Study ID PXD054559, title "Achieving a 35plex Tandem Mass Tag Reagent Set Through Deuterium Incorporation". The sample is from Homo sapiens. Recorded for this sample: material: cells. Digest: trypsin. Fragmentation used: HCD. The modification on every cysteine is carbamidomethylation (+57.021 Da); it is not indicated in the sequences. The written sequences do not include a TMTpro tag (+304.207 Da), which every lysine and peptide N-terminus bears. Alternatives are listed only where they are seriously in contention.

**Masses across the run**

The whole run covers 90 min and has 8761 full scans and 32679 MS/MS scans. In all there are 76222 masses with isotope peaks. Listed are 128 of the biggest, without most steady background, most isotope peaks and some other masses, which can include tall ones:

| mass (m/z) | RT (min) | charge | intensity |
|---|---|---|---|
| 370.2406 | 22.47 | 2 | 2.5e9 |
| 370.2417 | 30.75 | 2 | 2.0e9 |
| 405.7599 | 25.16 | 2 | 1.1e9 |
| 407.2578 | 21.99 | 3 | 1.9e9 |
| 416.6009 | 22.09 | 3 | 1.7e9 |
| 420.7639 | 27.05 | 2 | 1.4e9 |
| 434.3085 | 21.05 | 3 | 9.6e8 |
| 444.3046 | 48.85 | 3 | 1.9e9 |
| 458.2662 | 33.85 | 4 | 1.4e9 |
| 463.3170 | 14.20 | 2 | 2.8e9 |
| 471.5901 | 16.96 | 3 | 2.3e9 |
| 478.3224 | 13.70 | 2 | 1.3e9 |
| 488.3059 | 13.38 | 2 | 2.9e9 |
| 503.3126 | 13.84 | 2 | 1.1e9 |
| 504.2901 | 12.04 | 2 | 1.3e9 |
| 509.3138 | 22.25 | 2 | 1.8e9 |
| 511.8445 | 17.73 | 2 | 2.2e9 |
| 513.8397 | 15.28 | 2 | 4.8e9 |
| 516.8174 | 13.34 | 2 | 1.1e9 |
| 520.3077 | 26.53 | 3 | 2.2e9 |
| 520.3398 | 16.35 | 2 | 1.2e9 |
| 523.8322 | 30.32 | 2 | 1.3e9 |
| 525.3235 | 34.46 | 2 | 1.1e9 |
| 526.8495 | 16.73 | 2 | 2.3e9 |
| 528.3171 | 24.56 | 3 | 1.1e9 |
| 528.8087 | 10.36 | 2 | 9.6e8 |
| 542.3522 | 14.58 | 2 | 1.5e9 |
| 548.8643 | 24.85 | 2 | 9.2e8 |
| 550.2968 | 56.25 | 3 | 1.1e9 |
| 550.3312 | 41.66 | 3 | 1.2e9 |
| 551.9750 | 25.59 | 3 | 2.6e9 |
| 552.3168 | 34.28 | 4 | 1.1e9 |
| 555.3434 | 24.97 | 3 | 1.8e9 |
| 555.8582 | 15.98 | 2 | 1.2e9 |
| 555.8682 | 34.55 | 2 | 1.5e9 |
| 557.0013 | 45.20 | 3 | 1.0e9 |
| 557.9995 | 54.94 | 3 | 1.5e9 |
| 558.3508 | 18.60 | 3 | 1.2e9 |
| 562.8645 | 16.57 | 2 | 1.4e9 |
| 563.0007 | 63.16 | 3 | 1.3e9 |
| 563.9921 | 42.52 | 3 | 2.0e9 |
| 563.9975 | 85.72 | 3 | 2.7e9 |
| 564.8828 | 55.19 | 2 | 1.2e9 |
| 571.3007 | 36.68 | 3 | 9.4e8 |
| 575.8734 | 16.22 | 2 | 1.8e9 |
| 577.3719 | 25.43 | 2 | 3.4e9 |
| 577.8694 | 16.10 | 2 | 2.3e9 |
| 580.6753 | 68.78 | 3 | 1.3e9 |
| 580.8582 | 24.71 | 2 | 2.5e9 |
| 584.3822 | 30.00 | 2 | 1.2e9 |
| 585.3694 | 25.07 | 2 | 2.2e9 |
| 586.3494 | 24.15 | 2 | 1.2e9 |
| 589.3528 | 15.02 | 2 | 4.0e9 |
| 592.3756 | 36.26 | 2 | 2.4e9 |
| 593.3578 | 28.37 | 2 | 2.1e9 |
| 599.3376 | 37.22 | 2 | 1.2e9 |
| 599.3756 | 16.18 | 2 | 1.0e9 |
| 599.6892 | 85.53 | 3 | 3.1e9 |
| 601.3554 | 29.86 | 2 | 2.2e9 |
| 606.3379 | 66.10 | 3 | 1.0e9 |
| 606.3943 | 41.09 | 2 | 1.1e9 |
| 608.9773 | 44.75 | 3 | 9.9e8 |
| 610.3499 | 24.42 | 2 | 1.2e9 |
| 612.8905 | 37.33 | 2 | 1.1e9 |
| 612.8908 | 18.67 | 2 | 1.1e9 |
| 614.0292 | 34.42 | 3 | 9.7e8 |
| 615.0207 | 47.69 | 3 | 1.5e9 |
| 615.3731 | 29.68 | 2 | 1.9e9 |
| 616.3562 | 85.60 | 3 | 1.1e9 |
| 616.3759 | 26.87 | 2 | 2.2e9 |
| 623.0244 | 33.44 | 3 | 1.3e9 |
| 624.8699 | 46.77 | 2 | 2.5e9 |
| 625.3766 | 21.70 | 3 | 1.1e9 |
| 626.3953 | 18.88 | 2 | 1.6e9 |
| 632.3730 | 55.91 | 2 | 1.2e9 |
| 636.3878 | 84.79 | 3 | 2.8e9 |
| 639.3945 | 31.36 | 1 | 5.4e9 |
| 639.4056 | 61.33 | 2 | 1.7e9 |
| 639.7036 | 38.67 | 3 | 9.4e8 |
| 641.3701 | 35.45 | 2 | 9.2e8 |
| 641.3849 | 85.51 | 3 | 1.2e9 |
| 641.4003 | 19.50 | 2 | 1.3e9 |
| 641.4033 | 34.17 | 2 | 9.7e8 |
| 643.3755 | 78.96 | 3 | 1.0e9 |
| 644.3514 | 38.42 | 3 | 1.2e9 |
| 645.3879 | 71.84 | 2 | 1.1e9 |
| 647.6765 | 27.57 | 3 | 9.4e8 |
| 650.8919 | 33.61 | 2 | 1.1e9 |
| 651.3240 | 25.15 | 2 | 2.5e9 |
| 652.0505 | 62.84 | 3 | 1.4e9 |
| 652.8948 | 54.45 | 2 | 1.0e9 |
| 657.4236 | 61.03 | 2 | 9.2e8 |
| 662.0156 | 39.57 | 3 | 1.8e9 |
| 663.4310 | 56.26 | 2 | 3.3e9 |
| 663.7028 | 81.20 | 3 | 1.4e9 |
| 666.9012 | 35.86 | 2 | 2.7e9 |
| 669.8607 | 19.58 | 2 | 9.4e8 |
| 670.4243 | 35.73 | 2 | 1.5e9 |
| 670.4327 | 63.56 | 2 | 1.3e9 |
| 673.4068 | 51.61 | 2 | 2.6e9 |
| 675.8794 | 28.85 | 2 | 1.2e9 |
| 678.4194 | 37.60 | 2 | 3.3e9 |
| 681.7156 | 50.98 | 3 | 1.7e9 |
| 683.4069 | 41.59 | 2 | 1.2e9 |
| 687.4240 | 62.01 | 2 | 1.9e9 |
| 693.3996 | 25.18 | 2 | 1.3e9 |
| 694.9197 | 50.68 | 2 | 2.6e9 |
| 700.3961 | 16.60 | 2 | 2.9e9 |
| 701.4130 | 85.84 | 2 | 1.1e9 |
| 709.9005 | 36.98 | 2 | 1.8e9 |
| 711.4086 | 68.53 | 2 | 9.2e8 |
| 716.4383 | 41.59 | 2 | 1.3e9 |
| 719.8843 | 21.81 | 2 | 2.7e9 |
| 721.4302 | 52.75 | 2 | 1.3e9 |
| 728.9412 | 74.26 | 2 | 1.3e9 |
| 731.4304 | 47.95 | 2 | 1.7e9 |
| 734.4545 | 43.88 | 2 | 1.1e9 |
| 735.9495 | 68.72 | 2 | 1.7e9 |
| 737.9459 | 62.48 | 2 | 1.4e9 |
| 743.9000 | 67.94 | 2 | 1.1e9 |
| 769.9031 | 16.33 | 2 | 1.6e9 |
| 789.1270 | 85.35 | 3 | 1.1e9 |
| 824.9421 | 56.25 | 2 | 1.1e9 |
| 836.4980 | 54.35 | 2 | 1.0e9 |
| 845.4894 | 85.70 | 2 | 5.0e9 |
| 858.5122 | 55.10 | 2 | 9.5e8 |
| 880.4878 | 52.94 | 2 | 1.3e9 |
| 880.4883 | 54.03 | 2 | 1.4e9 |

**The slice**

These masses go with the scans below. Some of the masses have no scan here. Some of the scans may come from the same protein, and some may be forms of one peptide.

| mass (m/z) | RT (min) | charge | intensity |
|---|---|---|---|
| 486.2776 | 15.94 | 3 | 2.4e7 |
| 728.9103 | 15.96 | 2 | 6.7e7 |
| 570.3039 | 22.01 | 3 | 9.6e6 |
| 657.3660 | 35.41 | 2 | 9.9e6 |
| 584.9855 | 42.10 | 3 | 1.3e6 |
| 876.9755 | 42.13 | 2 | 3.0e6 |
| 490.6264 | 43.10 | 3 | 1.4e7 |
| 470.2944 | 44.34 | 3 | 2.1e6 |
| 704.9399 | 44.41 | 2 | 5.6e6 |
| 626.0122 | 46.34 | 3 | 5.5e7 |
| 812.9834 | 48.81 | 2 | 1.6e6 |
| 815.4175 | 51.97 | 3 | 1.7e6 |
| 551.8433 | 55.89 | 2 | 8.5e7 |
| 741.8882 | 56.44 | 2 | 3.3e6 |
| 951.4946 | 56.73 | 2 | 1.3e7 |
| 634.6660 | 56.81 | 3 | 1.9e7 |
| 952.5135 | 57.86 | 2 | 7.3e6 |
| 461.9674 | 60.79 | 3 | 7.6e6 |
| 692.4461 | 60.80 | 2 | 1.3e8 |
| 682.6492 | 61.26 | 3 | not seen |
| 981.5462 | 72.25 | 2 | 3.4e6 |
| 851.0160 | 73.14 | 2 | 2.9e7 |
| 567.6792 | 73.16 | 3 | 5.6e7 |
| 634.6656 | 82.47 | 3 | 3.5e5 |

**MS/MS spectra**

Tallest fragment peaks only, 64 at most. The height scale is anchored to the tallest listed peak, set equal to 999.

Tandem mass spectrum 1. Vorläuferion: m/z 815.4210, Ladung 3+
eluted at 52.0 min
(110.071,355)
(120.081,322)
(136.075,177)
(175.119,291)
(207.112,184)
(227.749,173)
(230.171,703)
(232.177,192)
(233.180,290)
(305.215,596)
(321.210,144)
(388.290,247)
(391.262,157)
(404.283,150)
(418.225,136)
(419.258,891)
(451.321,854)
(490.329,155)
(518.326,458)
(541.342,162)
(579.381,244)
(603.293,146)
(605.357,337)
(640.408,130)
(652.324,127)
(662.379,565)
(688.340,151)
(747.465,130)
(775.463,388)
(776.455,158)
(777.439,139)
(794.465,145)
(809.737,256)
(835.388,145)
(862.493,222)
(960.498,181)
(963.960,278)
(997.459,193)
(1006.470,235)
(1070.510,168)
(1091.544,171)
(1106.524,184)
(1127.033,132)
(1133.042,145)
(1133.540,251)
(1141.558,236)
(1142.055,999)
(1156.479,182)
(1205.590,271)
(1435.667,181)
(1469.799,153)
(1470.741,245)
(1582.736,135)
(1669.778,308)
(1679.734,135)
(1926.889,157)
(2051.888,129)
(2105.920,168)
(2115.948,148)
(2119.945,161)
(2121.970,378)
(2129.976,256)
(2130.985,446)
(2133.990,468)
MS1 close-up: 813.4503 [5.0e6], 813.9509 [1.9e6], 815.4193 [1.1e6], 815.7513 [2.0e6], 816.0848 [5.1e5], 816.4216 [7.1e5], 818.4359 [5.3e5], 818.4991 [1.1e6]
Assigned peaks: no ion series assigned
First choice: no confident match

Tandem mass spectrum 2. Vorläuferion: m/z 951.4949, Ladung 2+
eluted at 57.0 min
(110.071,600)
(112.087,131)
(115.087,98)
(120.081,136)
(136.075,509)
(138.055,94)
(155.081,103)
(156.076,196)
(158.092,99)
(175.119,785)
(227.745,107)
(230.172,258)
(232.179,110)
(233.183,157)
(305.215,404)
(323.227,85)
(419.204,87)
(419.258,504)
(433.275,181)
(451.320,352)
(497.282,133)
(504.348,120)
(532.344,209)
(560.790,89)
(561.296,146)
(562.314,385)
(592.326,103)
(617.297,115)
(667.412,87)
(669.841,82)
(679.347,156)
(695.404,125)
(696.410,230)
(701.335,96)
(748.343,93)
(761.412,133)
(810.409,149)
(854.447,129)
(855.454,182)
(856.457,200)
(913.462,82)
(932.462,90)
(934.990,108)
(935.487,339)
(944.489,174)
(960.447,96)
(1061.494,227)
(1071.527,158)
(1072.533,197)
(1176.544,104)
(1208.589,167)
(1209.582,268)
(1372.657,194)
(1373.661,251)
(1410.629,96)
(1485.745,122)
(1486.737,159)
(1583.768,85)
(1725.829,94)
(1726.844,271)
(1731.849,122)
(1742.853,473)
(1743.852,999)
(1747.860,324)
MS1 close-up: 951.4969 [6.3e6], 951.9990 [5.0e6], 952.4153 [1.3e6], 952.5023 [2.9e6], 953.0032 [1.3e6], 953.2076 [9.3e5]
Assigned peaks: 175.119: y1 +R, 854.447: y7, 419.258: b1 +N, 532.344: b2 +L, 695.404: b3 +Y, 158.092: y1-NH3, 419.204: y3-NH3, 504.348: a2, 667.412: a3, 110.071: immonium H, 112.087: immonium R-NH3, 120.081: immonium F, 136.075: immonium Y, 305.215: cleaved tag
First choice: NLYHSEAFSINFR 90%
Protein: Alpha-1-antiproteinase (SERPINA1, P34955, Bos taurus), a common contaminant

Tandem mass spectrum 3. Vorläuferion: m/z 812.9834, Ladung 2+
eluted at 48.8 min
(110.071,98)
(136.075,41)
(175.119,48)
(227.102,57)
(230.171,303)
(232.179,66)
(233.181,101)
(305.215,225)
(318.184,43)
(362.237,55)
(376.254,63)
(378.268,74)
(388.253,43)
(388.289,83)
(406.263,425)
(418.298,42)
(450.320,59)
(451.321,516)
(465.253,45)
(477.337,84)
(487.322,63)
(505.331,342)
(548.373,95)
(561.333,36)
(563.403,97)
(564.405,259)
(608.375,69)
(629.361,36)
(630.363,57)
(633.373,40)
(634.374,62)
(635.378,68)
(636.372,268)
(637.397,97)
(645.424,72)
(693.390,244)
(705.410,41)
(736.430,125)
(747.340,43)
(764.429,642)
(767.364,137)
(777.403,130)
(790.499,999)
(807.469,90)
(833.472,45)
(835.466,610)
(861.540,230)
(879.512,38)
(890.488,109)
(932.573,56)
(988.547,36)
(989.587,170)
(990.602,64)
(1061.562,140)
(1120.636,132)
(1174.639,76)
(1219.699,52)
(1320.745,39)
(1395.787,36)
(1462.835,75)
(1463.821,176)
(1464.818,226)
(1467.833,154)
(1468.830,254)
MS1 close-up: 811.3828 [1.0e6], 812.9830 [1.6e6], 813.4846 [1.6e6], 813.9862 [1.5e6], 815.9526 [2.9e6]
Assigned peaks: 451.321: y1 +K, 564.405: y2 +L, 790.499: y4 +PE, 861.540: y5 +A, 932.573: y6 +A, 989.587: y7 +G, 1120.636: y8 +M, 1219.699: y9 +V, 406.263: b1 +T, 505.331: b2 +V, 636.372: b3 +M, 693.390: b4 +G, 764.429: b5 +A, 835.466: b6 +A, 1061.562: b8 +PE, 1174.639: b9 +L, 487.322: b2-H2O, 378.268: a1, 477.337: a2, 608.375: a3, 736.430: a5, 807.469: a6, 227.102: int. PE, 305.215: cleaved tag
First choice: TVMGAAPELK 99%
Protein: HEAT repeat-containing protein 5B (HEATR5B, Q9P2D3)

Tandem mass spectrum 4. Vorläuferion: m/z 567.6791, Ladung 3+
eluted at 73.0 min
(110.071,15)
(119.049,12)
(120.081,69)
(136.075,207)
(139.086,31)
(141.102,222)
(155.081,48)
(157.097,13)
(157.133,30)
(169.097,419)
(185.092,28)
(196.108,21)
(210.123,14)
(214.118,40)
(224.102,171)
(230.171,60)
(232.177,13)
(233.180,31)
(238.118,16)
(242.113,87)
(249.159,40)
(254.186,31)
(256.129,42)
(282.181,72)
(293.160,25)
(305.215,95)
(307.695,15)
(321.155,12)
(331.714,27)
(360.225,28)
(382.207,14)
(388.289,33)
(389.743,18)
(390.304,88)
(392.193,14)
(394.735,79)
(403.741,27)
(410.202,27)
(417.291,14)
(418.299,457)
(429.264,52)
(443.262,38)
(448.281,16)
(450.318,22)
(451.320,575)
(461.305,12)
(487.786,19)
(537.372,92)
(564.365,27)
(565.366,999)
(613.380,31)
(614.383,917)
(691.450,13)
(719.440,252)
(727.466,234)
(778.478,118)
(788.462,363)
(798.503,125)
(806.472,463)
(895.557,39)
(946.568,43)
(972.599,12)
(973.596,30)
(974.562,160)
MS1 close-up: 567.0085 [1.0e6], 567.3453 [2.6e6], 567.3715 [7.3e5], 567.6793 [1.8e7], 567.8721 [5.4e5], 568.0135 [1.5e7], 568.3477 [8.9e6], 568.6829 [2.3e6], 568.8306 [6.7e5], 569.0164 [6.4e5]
Assigned peaks: 451.320: y1 +K, 614.383: y2 +Y, 307.695: y2++, 727.466: y3 +I, 798.503: y4 +A, 895.557: y5 +P, 448.281: y5++, 418.299: b1 +L, 565.366: b2 +F, 719.440: b4 +PG, 806.472: b5 +S, 974.562: b7 +PA, 788.462: b5-H2O, 390.304: a1, 537.372: a2, 691.450: a4, 778.478: a5, 946.568: a7, 141.102: int. PA-CO, 155.081: int. PG, 157.097: int. SP-CO, 169.097: int. PA, 185.092: int. SP, 224.102: int. PGS-H2O, 238.118: int. SPA-H2O, 242.113: int. PGS, 256.129: int. SPA, 282.181: int. PAI, 410.202: int. PGSPA, 120.081: immonium F, 136.075: immonium Y, 305.215: cleaved tag
First choice: LFPGSPAIYK 99%
Protein: E3 SUMO-protein ligase RanBP2 (RANBP2, P49792) (or a close relative)

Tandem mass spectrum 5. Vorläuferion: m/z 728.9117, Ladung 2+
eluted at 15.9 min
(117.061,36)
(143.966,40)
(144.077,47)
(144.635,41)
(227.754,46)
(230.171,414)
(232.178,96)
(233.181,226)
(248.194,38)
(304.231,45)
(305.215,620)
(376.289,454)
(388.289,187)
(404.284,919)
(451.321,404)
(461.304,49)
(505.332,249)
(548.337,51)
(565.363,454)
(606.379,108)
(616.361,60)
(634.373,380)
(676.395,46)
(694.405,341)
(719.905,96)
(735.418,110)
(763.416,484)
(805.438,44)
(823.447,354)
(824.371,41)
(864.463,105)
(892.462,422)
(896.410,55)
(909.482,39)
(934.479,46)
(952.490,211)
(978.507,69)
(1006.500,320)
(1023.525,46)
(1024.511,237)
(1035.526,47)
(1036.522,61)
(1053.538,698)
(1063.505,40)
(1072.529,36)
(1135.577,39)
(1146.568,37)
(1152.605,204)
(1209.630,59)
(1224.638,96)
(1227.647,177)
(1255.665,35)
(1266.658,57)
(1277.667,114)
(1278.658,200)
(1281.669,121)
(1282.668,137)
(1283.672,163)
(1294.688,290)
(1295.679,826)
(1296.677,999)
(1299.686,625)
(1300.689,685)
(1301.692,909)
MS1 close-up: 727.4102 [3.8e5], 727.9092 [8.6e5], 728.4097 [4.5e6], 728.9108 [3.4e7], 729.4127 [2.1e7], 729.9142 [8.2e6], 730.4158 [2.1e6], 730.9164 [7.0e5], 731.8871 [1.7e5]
Assigned peaks: 451.321: y1 +K, 565.363: y2 +N, 694.405: y3 +E, 823.447: y4 +E, 952.490: y5 +E, 1053.538: y6 +T, 404.284: b1 +V, 505.332: b2 +T, 634.373: b3 +E, 763.416: b4 +E, 892.462: b5 +E, 1006.500: b6 +N, 548.337: y2-NH3, 676.395: y3-H2O, 805.438: y4-H2O, 934.479: y5-H2O, 1035.526: y6-H2O, 616.361: b3-H2O, 376.289: a1, 606.379: a3, 735.418: a4, 864.463: a5, 978.507: a6, 719.905: precursor-H2O++, 305.215: cleaved tag
First choice: VTEEENK 99%
Protein: E3 SUMO-protein ligase RanBP2 (RANBP2, P49792) (or a close relative)

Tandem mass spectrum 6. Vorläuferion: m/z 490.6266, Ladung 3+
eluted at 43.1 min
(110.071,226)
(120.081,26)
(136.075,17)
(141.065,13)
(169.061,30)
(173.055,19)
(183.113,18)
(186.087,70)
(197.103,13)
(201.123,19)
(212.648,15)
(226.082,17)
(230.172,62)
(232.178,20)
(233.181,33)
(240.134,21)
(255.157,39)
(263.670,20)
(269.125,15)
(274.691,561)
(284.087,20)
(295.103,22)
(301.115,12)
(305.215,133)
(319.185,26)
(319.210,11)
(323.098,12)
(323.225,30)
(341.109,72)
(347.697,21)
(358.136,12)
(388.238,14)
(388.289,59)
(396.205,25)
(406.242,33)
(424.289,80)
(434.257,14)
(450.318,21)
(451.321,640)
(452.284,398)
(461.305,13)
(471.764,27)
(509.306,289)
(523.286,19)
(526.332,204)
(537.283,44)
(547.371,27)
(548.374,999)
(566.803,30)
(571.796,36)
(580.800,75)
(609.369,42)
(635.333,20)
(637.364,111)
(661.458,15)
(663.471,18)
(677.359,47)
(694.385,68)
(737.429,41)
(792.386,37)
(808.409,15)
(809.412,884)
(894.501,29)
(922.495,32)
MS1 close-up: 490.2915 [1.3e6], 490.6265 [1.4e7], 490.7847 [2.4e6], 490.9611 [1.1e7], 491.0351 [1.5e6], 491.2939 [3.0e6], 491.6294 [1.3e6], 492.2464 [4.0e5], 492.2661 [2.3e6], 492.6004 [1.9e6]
Assigned peaks: 451.321: y1 +K, 548.374: y2 +P, 274.691: y2++, 661.458: y3 +L, 452.284: b1 +F, 509.306: b2 +G, 637.364: b3 +Q, 694.385: b4 +G, 809.412: b5 +D, 922.495: b6 +L, 677.359: b4-NH3, 792.386: b5-NH3, 424.289: a1, 609.369: a3, 894.501: a6, 173.055: int. GD, 186.087: int. GQ, 301.115: int. QGD, 358.136: int. GQGD, 120.081: immonium F, 305.215: cleaved tag
First choice: FGQGDLPK 99%
Protein: E3 SUMO-protein ligase RanBP2 (RANBP2, P49792)

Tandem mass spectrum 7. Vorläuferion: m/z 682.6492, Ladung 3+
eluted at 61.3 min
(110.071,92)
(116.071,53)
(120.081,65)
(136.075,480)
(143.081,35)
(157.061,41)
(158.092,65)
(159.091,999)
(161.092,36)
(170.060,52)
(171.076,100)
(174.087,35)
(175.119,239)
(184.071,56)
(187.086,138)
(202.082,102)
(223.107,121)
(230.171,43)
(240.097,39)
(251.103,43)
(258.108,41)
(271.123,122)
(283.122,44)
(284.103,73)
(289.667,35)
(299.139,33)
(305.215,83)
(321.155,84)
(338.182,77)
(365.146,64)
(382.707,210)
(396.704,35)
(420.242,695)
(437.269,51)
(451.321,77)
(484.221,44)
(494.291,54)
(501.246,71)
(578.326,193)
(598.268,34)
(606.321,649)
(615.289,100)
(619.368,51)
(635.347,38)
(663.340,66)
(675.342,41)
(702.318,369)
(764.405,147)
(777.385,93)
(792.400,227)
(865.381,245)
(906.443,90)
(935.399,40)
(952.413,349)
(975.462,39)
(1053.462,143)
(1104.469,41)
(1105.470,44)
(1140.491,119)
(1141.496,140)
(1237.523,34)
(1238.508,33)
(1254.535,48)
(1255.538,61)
Assigned peaks: 175.119: y1 +R, 338.182: y2 +Y, 501.246: y3 +Y, 615.289: y4 +N, 702.318: y5 +S, 865.381: y6 +Y, 952.413: y7 +S, 1053.462: y8 +T, 1140.491: y9 +S, 1254.535: y10 +N, 420.242: b1 +D, 606.321: b2 +W, 792.400: b3 +W, 906.443: b4 +N, 158.092: y1-NH3, 321.155: y2-NH3, 484.221: y3-NH3, 598.268: y4-NH3, 1237.523: y10-NH3, 975.462: b5-H2O, 578.326: a2, 764.405: a3, 174.087: int. NS-CO, 184.071: int. NS-H2O, 202.082: int. NS, 223.107: int. SY-CO, 251.103: int. SY, 365.146: int. YSN, 136.075: immonium Y, 159.091: immonium W, 305.215: cleaved tag, 1141.496: y9 M+1, 1255.538: y10 M+1
First choice: DWWNSTSYSNYYR 99%
Protein: Sterol O-acyltransferase 1 (SOAT1, P35610)

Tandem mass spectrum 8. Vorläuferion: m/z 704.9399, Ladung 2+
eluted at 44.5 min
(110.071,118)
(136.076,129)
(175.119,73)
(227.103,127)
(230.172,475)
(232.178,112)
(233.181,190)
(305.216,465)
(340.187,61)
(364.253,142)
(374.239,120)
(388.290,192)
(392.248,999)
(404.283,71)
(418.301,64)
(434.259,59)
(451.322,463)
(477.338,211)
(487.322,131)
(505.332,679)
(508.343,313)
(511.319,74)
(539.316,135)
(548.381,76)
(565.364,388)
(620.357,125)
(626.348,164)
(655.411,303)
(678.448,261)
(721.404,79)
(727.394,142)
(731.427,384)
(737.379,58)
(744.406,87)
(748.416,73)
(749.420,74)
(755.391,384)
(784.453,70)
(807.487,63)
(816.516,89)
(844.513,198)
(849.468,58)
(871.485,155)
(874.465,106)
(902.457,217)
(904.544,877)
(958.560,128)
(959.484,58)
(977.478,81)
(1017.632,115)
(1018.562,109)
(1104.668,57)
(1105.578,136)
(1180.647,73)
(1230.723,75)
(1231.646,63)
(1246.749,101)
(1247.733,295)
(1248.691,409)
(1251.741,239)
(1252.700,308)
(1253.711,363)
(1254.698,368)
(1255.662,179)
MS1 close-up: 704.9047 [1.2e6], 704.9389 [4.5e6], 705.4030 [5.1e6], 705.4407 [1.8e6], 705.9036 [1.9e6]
Assigned peaks: 451.322: y1 +K, 565.364: y2 +N, 678.448: y3 +I, 807.487: y4 +E, 904.544: y5 +P, 1017.632: y6 +L, 392.248: b1 +S, 505.332: b2 +L, 731.427: b4 +PE, 844.513: b5 +I, 958.560: b6 +N, 487.322: b2-H2O, 364.253: a1, 477.338: a2, 816.516: a5, 340.187: int. LPE, 305.216: cleaved tag
First choice: SLPEINK 95%
Protein: HEAT repeat-containing protein 5B (HEATR5B, Q9P2D3)
Further peaks fit a co-eluting peptide: SFSEFGK, 2+, precursor 705.40. Ions: 508.343: y2, 539.316: b2, 626.348: b3, 655.411: y3, 755.391: b4, 784.453: y4, 871.485: y5, 902.457: b5, 959.484: b6, 1018.562: y6

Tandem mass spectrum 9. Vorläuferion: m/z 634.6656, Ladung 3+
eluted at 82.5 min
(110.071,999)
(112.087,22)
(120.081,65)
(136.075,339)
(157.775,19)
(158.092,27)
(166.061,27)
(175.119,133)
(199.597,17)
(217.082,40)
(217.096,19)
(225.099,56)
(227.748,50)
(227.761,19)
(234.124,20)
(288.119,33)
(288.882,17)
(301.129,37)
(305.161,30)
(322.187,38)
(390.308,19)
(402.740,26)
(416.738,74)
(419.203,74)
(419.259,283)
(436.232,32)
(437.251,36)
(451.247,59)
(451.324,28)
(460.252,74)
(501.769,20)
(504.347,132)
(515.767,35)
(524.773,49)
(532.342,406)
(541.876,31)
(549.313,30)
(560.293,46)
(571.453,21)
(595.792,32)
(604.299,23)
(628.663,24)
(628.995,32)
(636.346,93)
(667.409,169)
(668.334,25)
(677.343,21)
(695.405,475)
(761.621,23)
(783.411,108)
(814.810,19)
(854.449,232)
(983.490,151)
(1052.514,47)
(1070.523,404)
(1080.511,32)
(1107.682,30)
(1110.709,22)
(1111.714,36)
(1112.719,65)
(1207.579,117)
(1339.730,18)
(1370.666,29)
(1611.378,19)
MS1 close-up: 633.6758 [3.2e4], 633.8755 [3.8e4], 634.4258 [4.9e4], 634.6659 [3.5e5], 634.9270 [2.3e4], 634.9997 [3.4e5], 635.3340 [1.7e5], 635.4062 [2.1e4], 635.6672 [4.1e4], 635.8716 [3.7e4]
Same neutral mass as scan 2, in a different charge state, but 26 min later. Recurring here: scan 2's b1, b2, b3, y1 and y7.
Assigned peaks: 175.119: y1 +R, 322.187: y2 +F, 436.232: y3 +N, 549.313: y4 +I, 636.346: y5 +S, 783.411: y6 +F, 854.449: y7 +A, 983.490: y8 +E, 1070.523: y9 +S, 1207.579: y10 +H, 604.299: y10++, 1370.666: y11 +Y, 419.259: b1 +N, 532.342: b2 +L, 695.405: b3 +Y, 416.738: b4++ +H, 460.252: b5++ +S, 524.773: b6++ +E, 560.293: b7++ +A, 677.343: b9++ +FS, 158.092: y1-NH3, 305.161: y2-NH3, 419.203: y3-NH3, 1052.514: y9-H2O, 595.792: y10-NH3++, 451.247: b5-H2O++, 515.767: b6-H2O++, 668.334: b9-H2O++, 504.347: a2, 667.409: a3, 628.663: precursor-H2O+++, 628.995: precursor-NH3+++, 217.082: int. SE, 225.099: int. HS, 288.119: int. SEA, 301.129: int. YH, 110.071: immonium H, 112.087: immonium R-NH3, 120.081: immonium F, 136.075: immonium Y
First choice: NLYHSEAFSINFR 99%
Protein: Alpha-1-antiproteinase (SERPINA1, P34955, Bos taurus), a common contaminant

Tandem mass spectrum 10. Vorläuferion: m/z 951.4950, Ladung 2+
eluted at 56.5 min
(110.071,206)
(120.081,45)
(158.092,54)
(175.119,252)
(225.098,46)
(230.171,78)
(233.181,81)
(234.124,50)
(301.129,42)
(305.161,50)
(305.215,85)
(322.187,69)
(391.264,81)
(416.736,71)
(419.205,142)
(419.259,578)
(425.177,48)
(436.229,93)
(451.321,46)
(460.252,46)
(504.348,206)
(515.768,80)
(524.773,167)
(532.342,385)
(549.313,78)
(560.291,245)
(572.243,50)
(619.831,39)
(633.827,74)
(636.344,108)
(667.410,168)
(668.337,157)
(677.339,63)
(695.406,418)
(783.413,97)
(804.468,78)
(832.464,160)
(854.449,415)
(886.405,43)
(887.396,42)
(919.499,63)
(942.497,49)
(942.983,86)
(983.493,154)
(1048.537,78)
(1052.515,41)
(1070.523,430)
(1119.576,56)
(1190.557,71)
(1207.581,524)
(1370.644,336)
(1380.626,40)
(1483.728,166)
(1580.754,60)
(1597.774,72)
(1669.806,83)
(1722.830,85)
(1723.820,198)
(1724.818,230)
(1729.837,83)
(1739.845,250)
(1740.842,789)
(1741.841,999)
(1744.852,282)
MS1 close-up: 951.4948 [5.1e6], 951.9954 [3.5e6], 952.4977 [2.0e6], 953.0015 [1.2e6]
The same precursor as scan 2 and at about the same time. The peaks in common include scan 2's b1, b2, b3, y1 and y7.
Assigned peaks: 175.119: y1 +R, 322.187: y2 +F, 436.229: y3 +N, 549.313: y4 +I, 636.344: y5 +S, 783.413: y6 +F, 854.449: y7 +A, 983.493: y8 +E, 1070.523: y9 +S, 1207.581: y10 +H, 1370.644: y11 +Y, 1483.728: y12 +L, 419.259: b1 +N, 532.342: b2 +L, 695.406: b3 +Y, 832.464: b4 +H, 919.499: b5 +S, 1048.537: b6 +E, 524.773: b6++, 1119.576: b7 +A, 560.291: b7++, 633.827: b8++ +F, 677.339: b9++ +S, 158.092: y1-NH3, 305.161: y2-NH3, 419.205: y3-NH3, 1052.515: y9-H2O, 1190.557: y10-NH3, 515.768: b6-H2O++, 668.337: b9-H2O++, 391.264: a1, 504.348: a2, 667.410: a3, 804.468: a4, 942.497: precursor-H2O++, 942.983: precursor-NH3++, 225.098: int. HS, 301.129: int. YH, 425.177: int. HSEA, 110.071: immonium H, 120.081: immonium F, 305.215: cleaved tag
First choice: NLYHSEAFSINFR 99%
Protein: Alpha-1-antiproteinase (SERPINA1, P34955, Bos taurus), a common contaminant

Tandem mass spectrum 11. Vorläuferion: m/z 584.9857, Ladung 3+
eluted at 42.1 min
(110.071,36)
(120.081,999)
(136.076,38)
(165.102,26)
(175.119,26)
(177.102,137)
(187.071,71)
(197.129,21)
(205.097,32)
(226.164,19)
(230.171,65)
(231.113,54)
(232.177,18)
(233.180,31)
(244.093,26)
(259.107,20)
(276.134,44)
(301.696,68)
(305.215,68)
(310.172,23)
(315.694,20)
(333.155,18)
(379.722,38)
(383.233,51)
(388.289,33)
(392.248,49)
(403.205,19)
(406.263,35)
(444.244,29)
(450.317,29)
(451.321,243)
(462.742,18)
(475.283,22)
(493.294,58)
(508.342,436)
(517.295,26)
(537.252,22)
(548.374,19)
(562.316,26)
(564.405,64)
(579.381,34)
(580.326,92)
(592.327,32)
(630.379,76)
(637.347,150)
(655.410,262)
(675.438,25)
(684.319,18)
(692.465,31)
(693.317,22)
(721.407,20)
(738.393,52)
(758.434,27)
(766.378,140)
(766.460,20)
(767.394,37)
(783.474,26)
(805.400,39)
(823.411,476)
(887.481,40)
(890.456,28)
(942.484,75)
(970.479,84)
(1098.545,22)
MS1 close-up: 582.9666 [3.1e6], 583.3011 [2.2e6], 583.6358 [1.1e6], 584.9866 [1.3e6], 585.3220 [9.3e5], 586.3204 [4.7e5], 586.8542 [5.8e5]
Assigned peaks: 451.321: y1 +K, 226.164: y1++, 508.342: y2 +G, 655.410: y3 +F, 783.474: y4 +Q, 392.248: b1 +S, 493.294: b2 +T, 580.326: b3 +S, 637.347: b4 +G, 823.411: b6 +EG, 970.479: b7 +F, 1098.545: b8 +Q, 475.283: b2-H2O, 562.316: b3-H2O, 805.400: b6-H2O, 942.484: a7, 177.102: int. GF-CO, 187.071: int. GE, 205.097: int. GF, 244.093: int. GEG, 276.134: int. FQ, 333.155: int. GFQ, 120.081: immonium F, 305.215: cleaved tag
First choice: STSGEGFQFGK 99%
Protein: E3 SUMO-protein ligase RanBP2 (RANBP2, P49792) (or a close relative)

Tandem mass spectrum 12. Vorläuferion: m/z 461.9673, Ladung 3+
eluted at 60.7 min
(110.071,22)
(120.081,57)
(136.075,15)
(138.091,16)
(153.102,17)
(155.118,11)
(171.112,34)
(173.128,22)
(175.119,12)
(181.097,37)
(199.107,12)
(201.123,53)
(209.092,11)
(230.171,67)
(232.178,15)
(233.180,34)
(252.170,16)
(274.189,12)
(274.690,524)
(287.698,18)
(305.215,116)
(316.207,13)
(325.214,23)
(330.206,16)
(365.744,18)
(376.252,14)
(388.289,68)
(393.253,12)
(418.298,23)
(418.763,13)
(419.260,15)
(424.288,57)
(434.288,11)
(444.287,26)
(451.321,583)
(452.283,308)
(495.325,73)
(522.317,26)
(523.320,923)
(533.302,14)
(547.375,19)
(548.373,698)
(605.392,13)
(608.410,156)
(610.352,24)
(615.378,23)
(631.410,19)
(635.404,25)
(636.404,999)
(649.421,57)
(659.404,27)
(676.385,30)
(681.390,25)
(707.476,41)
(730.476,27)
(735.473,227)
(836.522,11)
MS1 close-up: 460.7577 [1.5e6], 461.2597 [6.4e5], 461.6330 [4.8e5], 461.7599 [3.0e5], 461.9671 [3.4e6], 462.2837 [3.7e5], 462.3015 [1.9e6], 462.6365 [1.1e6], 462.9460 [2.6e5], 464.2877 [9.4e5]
Assigned peaks: 451.321: y1 +K, 548.373: y2 +P, 274.690: y2++, 649.421: y3 +T, 325.214: y3++, 452.283: b1 +F, 523.320: b2 +A, 636.404: b3 +L, 735.473: b4 +V, 836.522: b5 +T, 631.410: y3-H2O, 316.207: y3-H2O++, 730.476: y4-H2O, 365.744: y4-H2O++, 424.288: a1, 495.325: a2, 608.410: a3, 707.476: a4, 171.112: int. TP-CO, 173.128: int. VT-CO, 181.097: int. TP-H2O, 199.107: int. TP, 201.123: int. VT, 120.081: immonium F, 305.215: cleaved tag
First choice: FALVTPK 98%
Protein: E3 SUMO-protein ligase RanBP2 (RANBP2, P49792)

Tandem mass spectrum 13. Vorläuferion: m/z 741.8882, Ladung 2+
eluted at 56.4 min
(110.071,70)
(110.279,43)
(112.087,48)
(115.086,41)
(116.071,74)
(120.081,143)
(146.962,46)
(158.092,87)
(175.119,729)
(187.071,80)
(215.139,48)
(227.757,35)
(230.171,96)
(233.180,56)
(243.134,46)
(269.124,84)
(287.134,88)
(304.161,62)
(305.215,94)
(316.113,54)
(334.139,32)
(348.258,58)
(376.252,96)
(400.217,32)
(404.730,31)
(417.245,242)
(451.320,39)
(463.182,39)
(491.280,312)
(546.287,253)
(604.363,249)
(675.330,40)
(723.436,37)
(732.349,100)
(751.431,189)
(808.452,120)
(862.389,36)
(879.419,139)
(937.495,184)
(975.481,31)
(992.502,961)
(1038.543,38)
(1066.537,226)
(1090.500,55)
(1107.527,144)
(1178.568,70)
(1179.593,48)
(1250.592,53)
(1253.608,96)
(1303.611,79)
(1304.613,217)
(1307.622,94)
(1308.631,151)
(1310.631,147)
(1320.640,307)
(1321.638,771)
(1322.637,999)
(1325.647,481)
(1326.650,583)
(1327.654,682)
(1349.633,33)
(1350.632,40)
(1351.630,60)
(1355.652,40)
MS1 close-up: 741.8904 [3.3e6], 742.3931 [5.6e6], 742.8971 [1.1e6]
Assigned peaks: 175.119: y1 +R, 304.161: y2 +E, 417.245: y3 +L, 546.287: y4 +E, 675.330: y5 +E, 732.349: y6 +G, 879.419: y7 +F, 992.502: y8 +L, 1107.527: y9 +D, 376.252: b1 +A, 491.280: b2 +D, 604.363: b3 +L, 751.431: b4 +F, 808.452: b5 +G, 937.495: b6 +E, 1066.537: b7 +E, 158.092: y1-NH3, 287.134: y2-NH3, 400.217: y3-NH3, 862.389: y7-NH3, 975.481: y8-NH3, 1090.500: y9-NH3, 348.258: a1, 723.436: a4, 1038.543: a7, 187.071: int. GE, 215.139: int. EL-CO, 243.134: int. EL, 316.113: int. GEE, 334.139: int. FGE, 463.182: int. FGEE, 112.087: immonium R-NH3, 120.081: immonium F, 305.215: cleaved tag
First choice: ADLFGEELER 90%
Protein: Protein Tob2 (TOB2, Q14106)

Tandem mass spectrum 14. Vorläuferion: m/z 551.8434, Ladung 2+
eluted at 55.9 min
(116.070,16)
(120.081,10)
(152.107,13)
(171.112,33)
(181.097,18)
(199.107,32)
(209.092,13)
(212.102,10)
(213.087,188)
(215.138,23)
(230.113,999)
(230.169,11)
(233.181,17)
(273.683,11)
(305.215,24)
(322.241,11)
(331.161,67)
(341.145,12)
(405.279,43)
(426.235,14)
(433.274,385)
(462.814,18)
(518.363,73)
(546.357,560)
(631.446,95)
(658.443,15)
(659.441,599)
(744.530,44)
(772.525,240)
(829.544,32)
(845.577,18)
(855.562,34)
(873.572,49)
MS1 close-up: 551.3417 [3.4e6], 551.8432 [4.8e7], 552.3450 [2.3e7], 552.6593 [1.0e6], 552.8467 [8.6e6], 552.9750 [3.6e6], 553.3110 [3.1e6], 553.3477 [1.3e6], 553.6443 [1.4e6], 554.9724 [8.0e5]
Assigned peaks: 230.113: y2 +PN, 331.161: y3 +T, 433.274: b1 +Q, 546.357: b2 +L, 659.441: b3 +L, 772.525: b4 +L, 873.572: b5 +T, 212.102: y2-H2O, 213.087: y2-NH3, 426.235: y4-H2O, 855.562: b5-H2O, 405.279: a1, 518.363: a2, 631.446: a3, 744.530: a4, 845.577: a5, 171.112: int. TP-CO, 181.097: int. TP-H2O, 199.107: int. TP, 215.138: int. LT, 305.215: cleaved tag
First choice: QLLLTPN 95%
Protein: Unconventional myosin-Ic (MYO1C, O00159)

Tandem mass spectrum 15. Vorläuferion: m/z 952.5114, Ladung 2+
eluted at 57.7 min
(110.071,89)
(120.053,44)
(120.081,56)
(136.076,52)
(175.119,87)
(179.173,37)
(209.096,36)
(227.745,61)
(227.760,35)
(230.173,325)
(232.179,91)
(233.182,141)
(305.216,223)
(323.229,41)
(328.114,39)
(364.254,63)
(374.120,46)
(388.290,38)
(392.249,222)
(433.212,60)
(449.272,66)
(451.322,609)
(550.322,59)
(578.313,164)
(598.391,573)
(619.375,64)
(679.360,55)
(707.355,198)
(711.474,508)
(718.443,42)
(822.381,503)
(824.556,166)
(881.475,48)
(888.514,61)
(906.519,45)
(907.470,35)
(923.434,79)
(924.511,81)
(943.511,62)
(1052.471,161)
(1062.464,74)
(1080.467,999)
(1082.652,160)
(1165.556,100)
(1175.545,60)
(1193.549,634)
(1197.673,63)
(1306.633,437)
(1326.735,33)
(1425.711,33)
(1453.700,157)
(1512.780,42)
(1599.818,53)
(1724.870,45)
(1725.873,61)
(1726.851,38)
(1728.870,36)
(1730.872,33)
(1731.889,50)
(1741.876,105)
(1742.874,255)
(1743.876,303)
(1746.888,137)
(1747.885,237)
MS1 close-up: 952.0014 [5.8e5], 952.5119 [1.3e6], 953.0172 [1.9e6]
Assigned peaks: 451.322: y1 +K, 598.391: y2 +F, 711.474: y3 +L, 824.556: y4 +I, 1082.652: y6 +EE, 1197.673: y7 +D, 1512.780: y10 +GEE, 392.249: b1 +S, 449.272: b2 +G, 578.313: b3 +E, 707.355: b4 +E, 822.381: b5 +D, 1080.467: b7 +EE, 1193.549: b8 +I, 1306.633: b9 +L, 1453.700: b10 +F, 1062.464: b7-H2O, 1175.545: b8-H2O, 364.254: a1, 550.322: a3, 679.360: a4, 1052.471: a7, 1165.556: a8, 1425.711: a10, 943.511: precursor-H2O++, 374.120: int. EED, 120.081: immonium F, 305.216: cleaved tag
First choice: SGEEDEEILFK 99%
Protein: E3 SUMO-protein ligase RanBP2 (RANBP2, P49792)

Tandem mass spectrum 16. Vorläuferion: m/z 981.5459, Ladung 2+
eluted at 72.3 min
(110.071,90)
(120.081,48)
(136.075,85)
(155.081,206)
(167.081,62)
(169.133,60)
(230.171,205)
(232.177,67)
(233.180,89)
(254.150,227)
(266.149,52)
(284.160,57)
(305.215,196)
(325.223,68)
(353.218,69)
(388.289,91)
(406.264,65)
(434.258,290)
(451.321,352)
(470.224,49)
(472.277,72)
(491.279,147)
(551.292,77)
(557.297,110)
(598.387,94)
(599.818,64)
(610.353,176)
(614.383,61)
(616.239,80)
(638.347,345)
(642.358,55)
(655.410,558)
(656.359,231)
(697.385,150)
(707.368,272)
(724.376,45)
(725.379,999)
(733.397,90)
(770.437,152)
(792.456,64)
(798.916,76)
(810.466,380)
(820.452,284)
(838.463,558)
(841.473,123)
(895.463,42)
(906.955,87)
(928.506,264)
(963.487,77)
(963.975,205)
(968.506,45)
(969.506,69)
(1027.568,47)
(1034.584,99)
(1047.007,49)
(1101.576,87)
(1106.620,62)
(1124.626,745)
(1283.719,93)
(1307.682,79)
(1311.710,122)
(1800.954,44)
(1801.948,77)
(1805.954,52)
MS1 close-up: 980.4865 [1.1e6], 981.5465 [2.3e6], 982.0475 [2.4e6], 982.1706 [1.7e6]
Assigned peaks: 451.321: y1 +K, 598.387: y2 +F, 655.410: y3 +G, 770.437: y4 +D, 841.473: y5 +A, 928.506: y6 +S, 1027.568: y7 +V, 1124.626: y8 +P, 434.258: b1 +E, 491.279: b2 +G, 638.347: b3 +F, 725.379: b4 +S, 838.463: b5 +I, 1034.584: b7 +PV, 1307.682: b10 +SAD, 1106.620: y8-H2O, 707.368: b4-H2O, 820.452: b5-H2O, 406.264: a1, 610.353: a3, 697.385: a4, 810.466: a5, 266.149: int. PVS-H2O, 284.160: int. PVS, 470.224: int. PVSAD, 120.081: immonium F, 305.215: cleaved tag
First choice: EGFSIPVSADGFK 99%
Protein: E3 SUMO-protein ligase RanBP2 (RANBP2, P49792) (or a close relative)

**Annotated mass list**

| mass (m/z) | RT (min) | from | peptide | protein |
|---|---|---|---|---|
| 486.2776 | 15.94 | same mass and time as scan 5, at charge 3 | VTEEENK | RANBP2 (or a close relative) |
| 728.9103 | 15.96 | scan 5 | VTEEENK | RANBP2 (or a close relative) |
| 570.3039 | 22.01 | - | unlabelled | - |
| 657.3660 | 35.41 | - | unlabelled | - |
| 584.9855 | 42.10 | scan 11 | STSGEGFQFGK | RANBP2 (or a close relative) |
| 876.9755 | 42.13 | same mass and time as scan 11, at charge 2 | STSGEGFQFGK | RANBP2 (or a close relative) |
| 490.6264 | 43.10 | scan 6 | FGQGDLPK | RANBP2 |
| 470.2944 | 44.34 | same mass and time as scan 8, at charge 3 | SLPEINK | HEATR5B |
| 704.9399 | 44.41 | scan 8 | SLPEINK | HEATR5B |
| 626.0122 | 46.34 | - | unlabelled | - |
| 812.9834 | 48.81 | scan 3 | TVMGAAPELK | HEATR5B |
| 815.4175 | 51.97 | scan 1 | unlabelled | - |
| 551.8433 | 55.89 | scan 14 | QLLLTPN | MYO1C |
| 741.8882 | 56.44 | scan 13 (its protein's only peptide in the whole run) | ADLFGEELER | TOB2 (rests on one peptide) |
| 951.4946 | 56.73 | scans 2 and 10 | NLYHSEAFSINFR | SERPINA1 of Bos taurus, a contaminant |
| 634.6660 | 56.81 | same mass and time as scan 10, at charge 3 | NLYHSEAFSINFR | SERPINA1 of Bos taurus, a contaminant |
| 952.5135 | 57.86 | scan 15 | SGEEDEEILFK | RANBP2 |
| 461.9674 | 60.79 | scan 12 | FALVTPK | RANBP2 |
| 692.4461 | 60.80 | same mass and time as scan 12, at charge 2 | FALVTPK | RANBP2 |
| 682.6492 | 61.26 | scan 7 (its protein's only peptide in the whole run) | DWWNSTSYSNYYR | SOAT1 (rests on one peptide) |
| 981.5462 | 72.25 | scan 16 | EGFSIPVSADGFK | RANBP2 (or a close relative) |
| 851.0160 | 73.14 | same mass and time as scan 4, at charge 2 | LFPGSPAIYK | RANBP2 (or a close relative) |
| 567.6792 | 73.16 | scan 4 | LFPGSPAIYK | RANBP2 (or a close relative) |
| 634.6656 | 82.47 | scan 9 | NLYHSEAFSINFR | SERPINA1 of Bos taurus, a contaminant |

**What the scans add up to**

- Scans 3 and 8: 2 peptides of HEAT repeat-containing protein 5B (HEATR5B, Q9P2D3). These scans cover residues 1579-1585 and 2023-2032 of its 2071 residues.
- Scans 4, 5, 6, 11, 12, 15 and 16: 7 peptides of E3 SUMO-protein ligase RanBP2 (RANBP2, P49792). These scans cover residues 124-133, 1408-1414, 1459-1466, 1887-1899, 1953-1963, 2191-2197 and 2925-2935 of its 3224 residues. 4 of the peptides could also come from a close relative.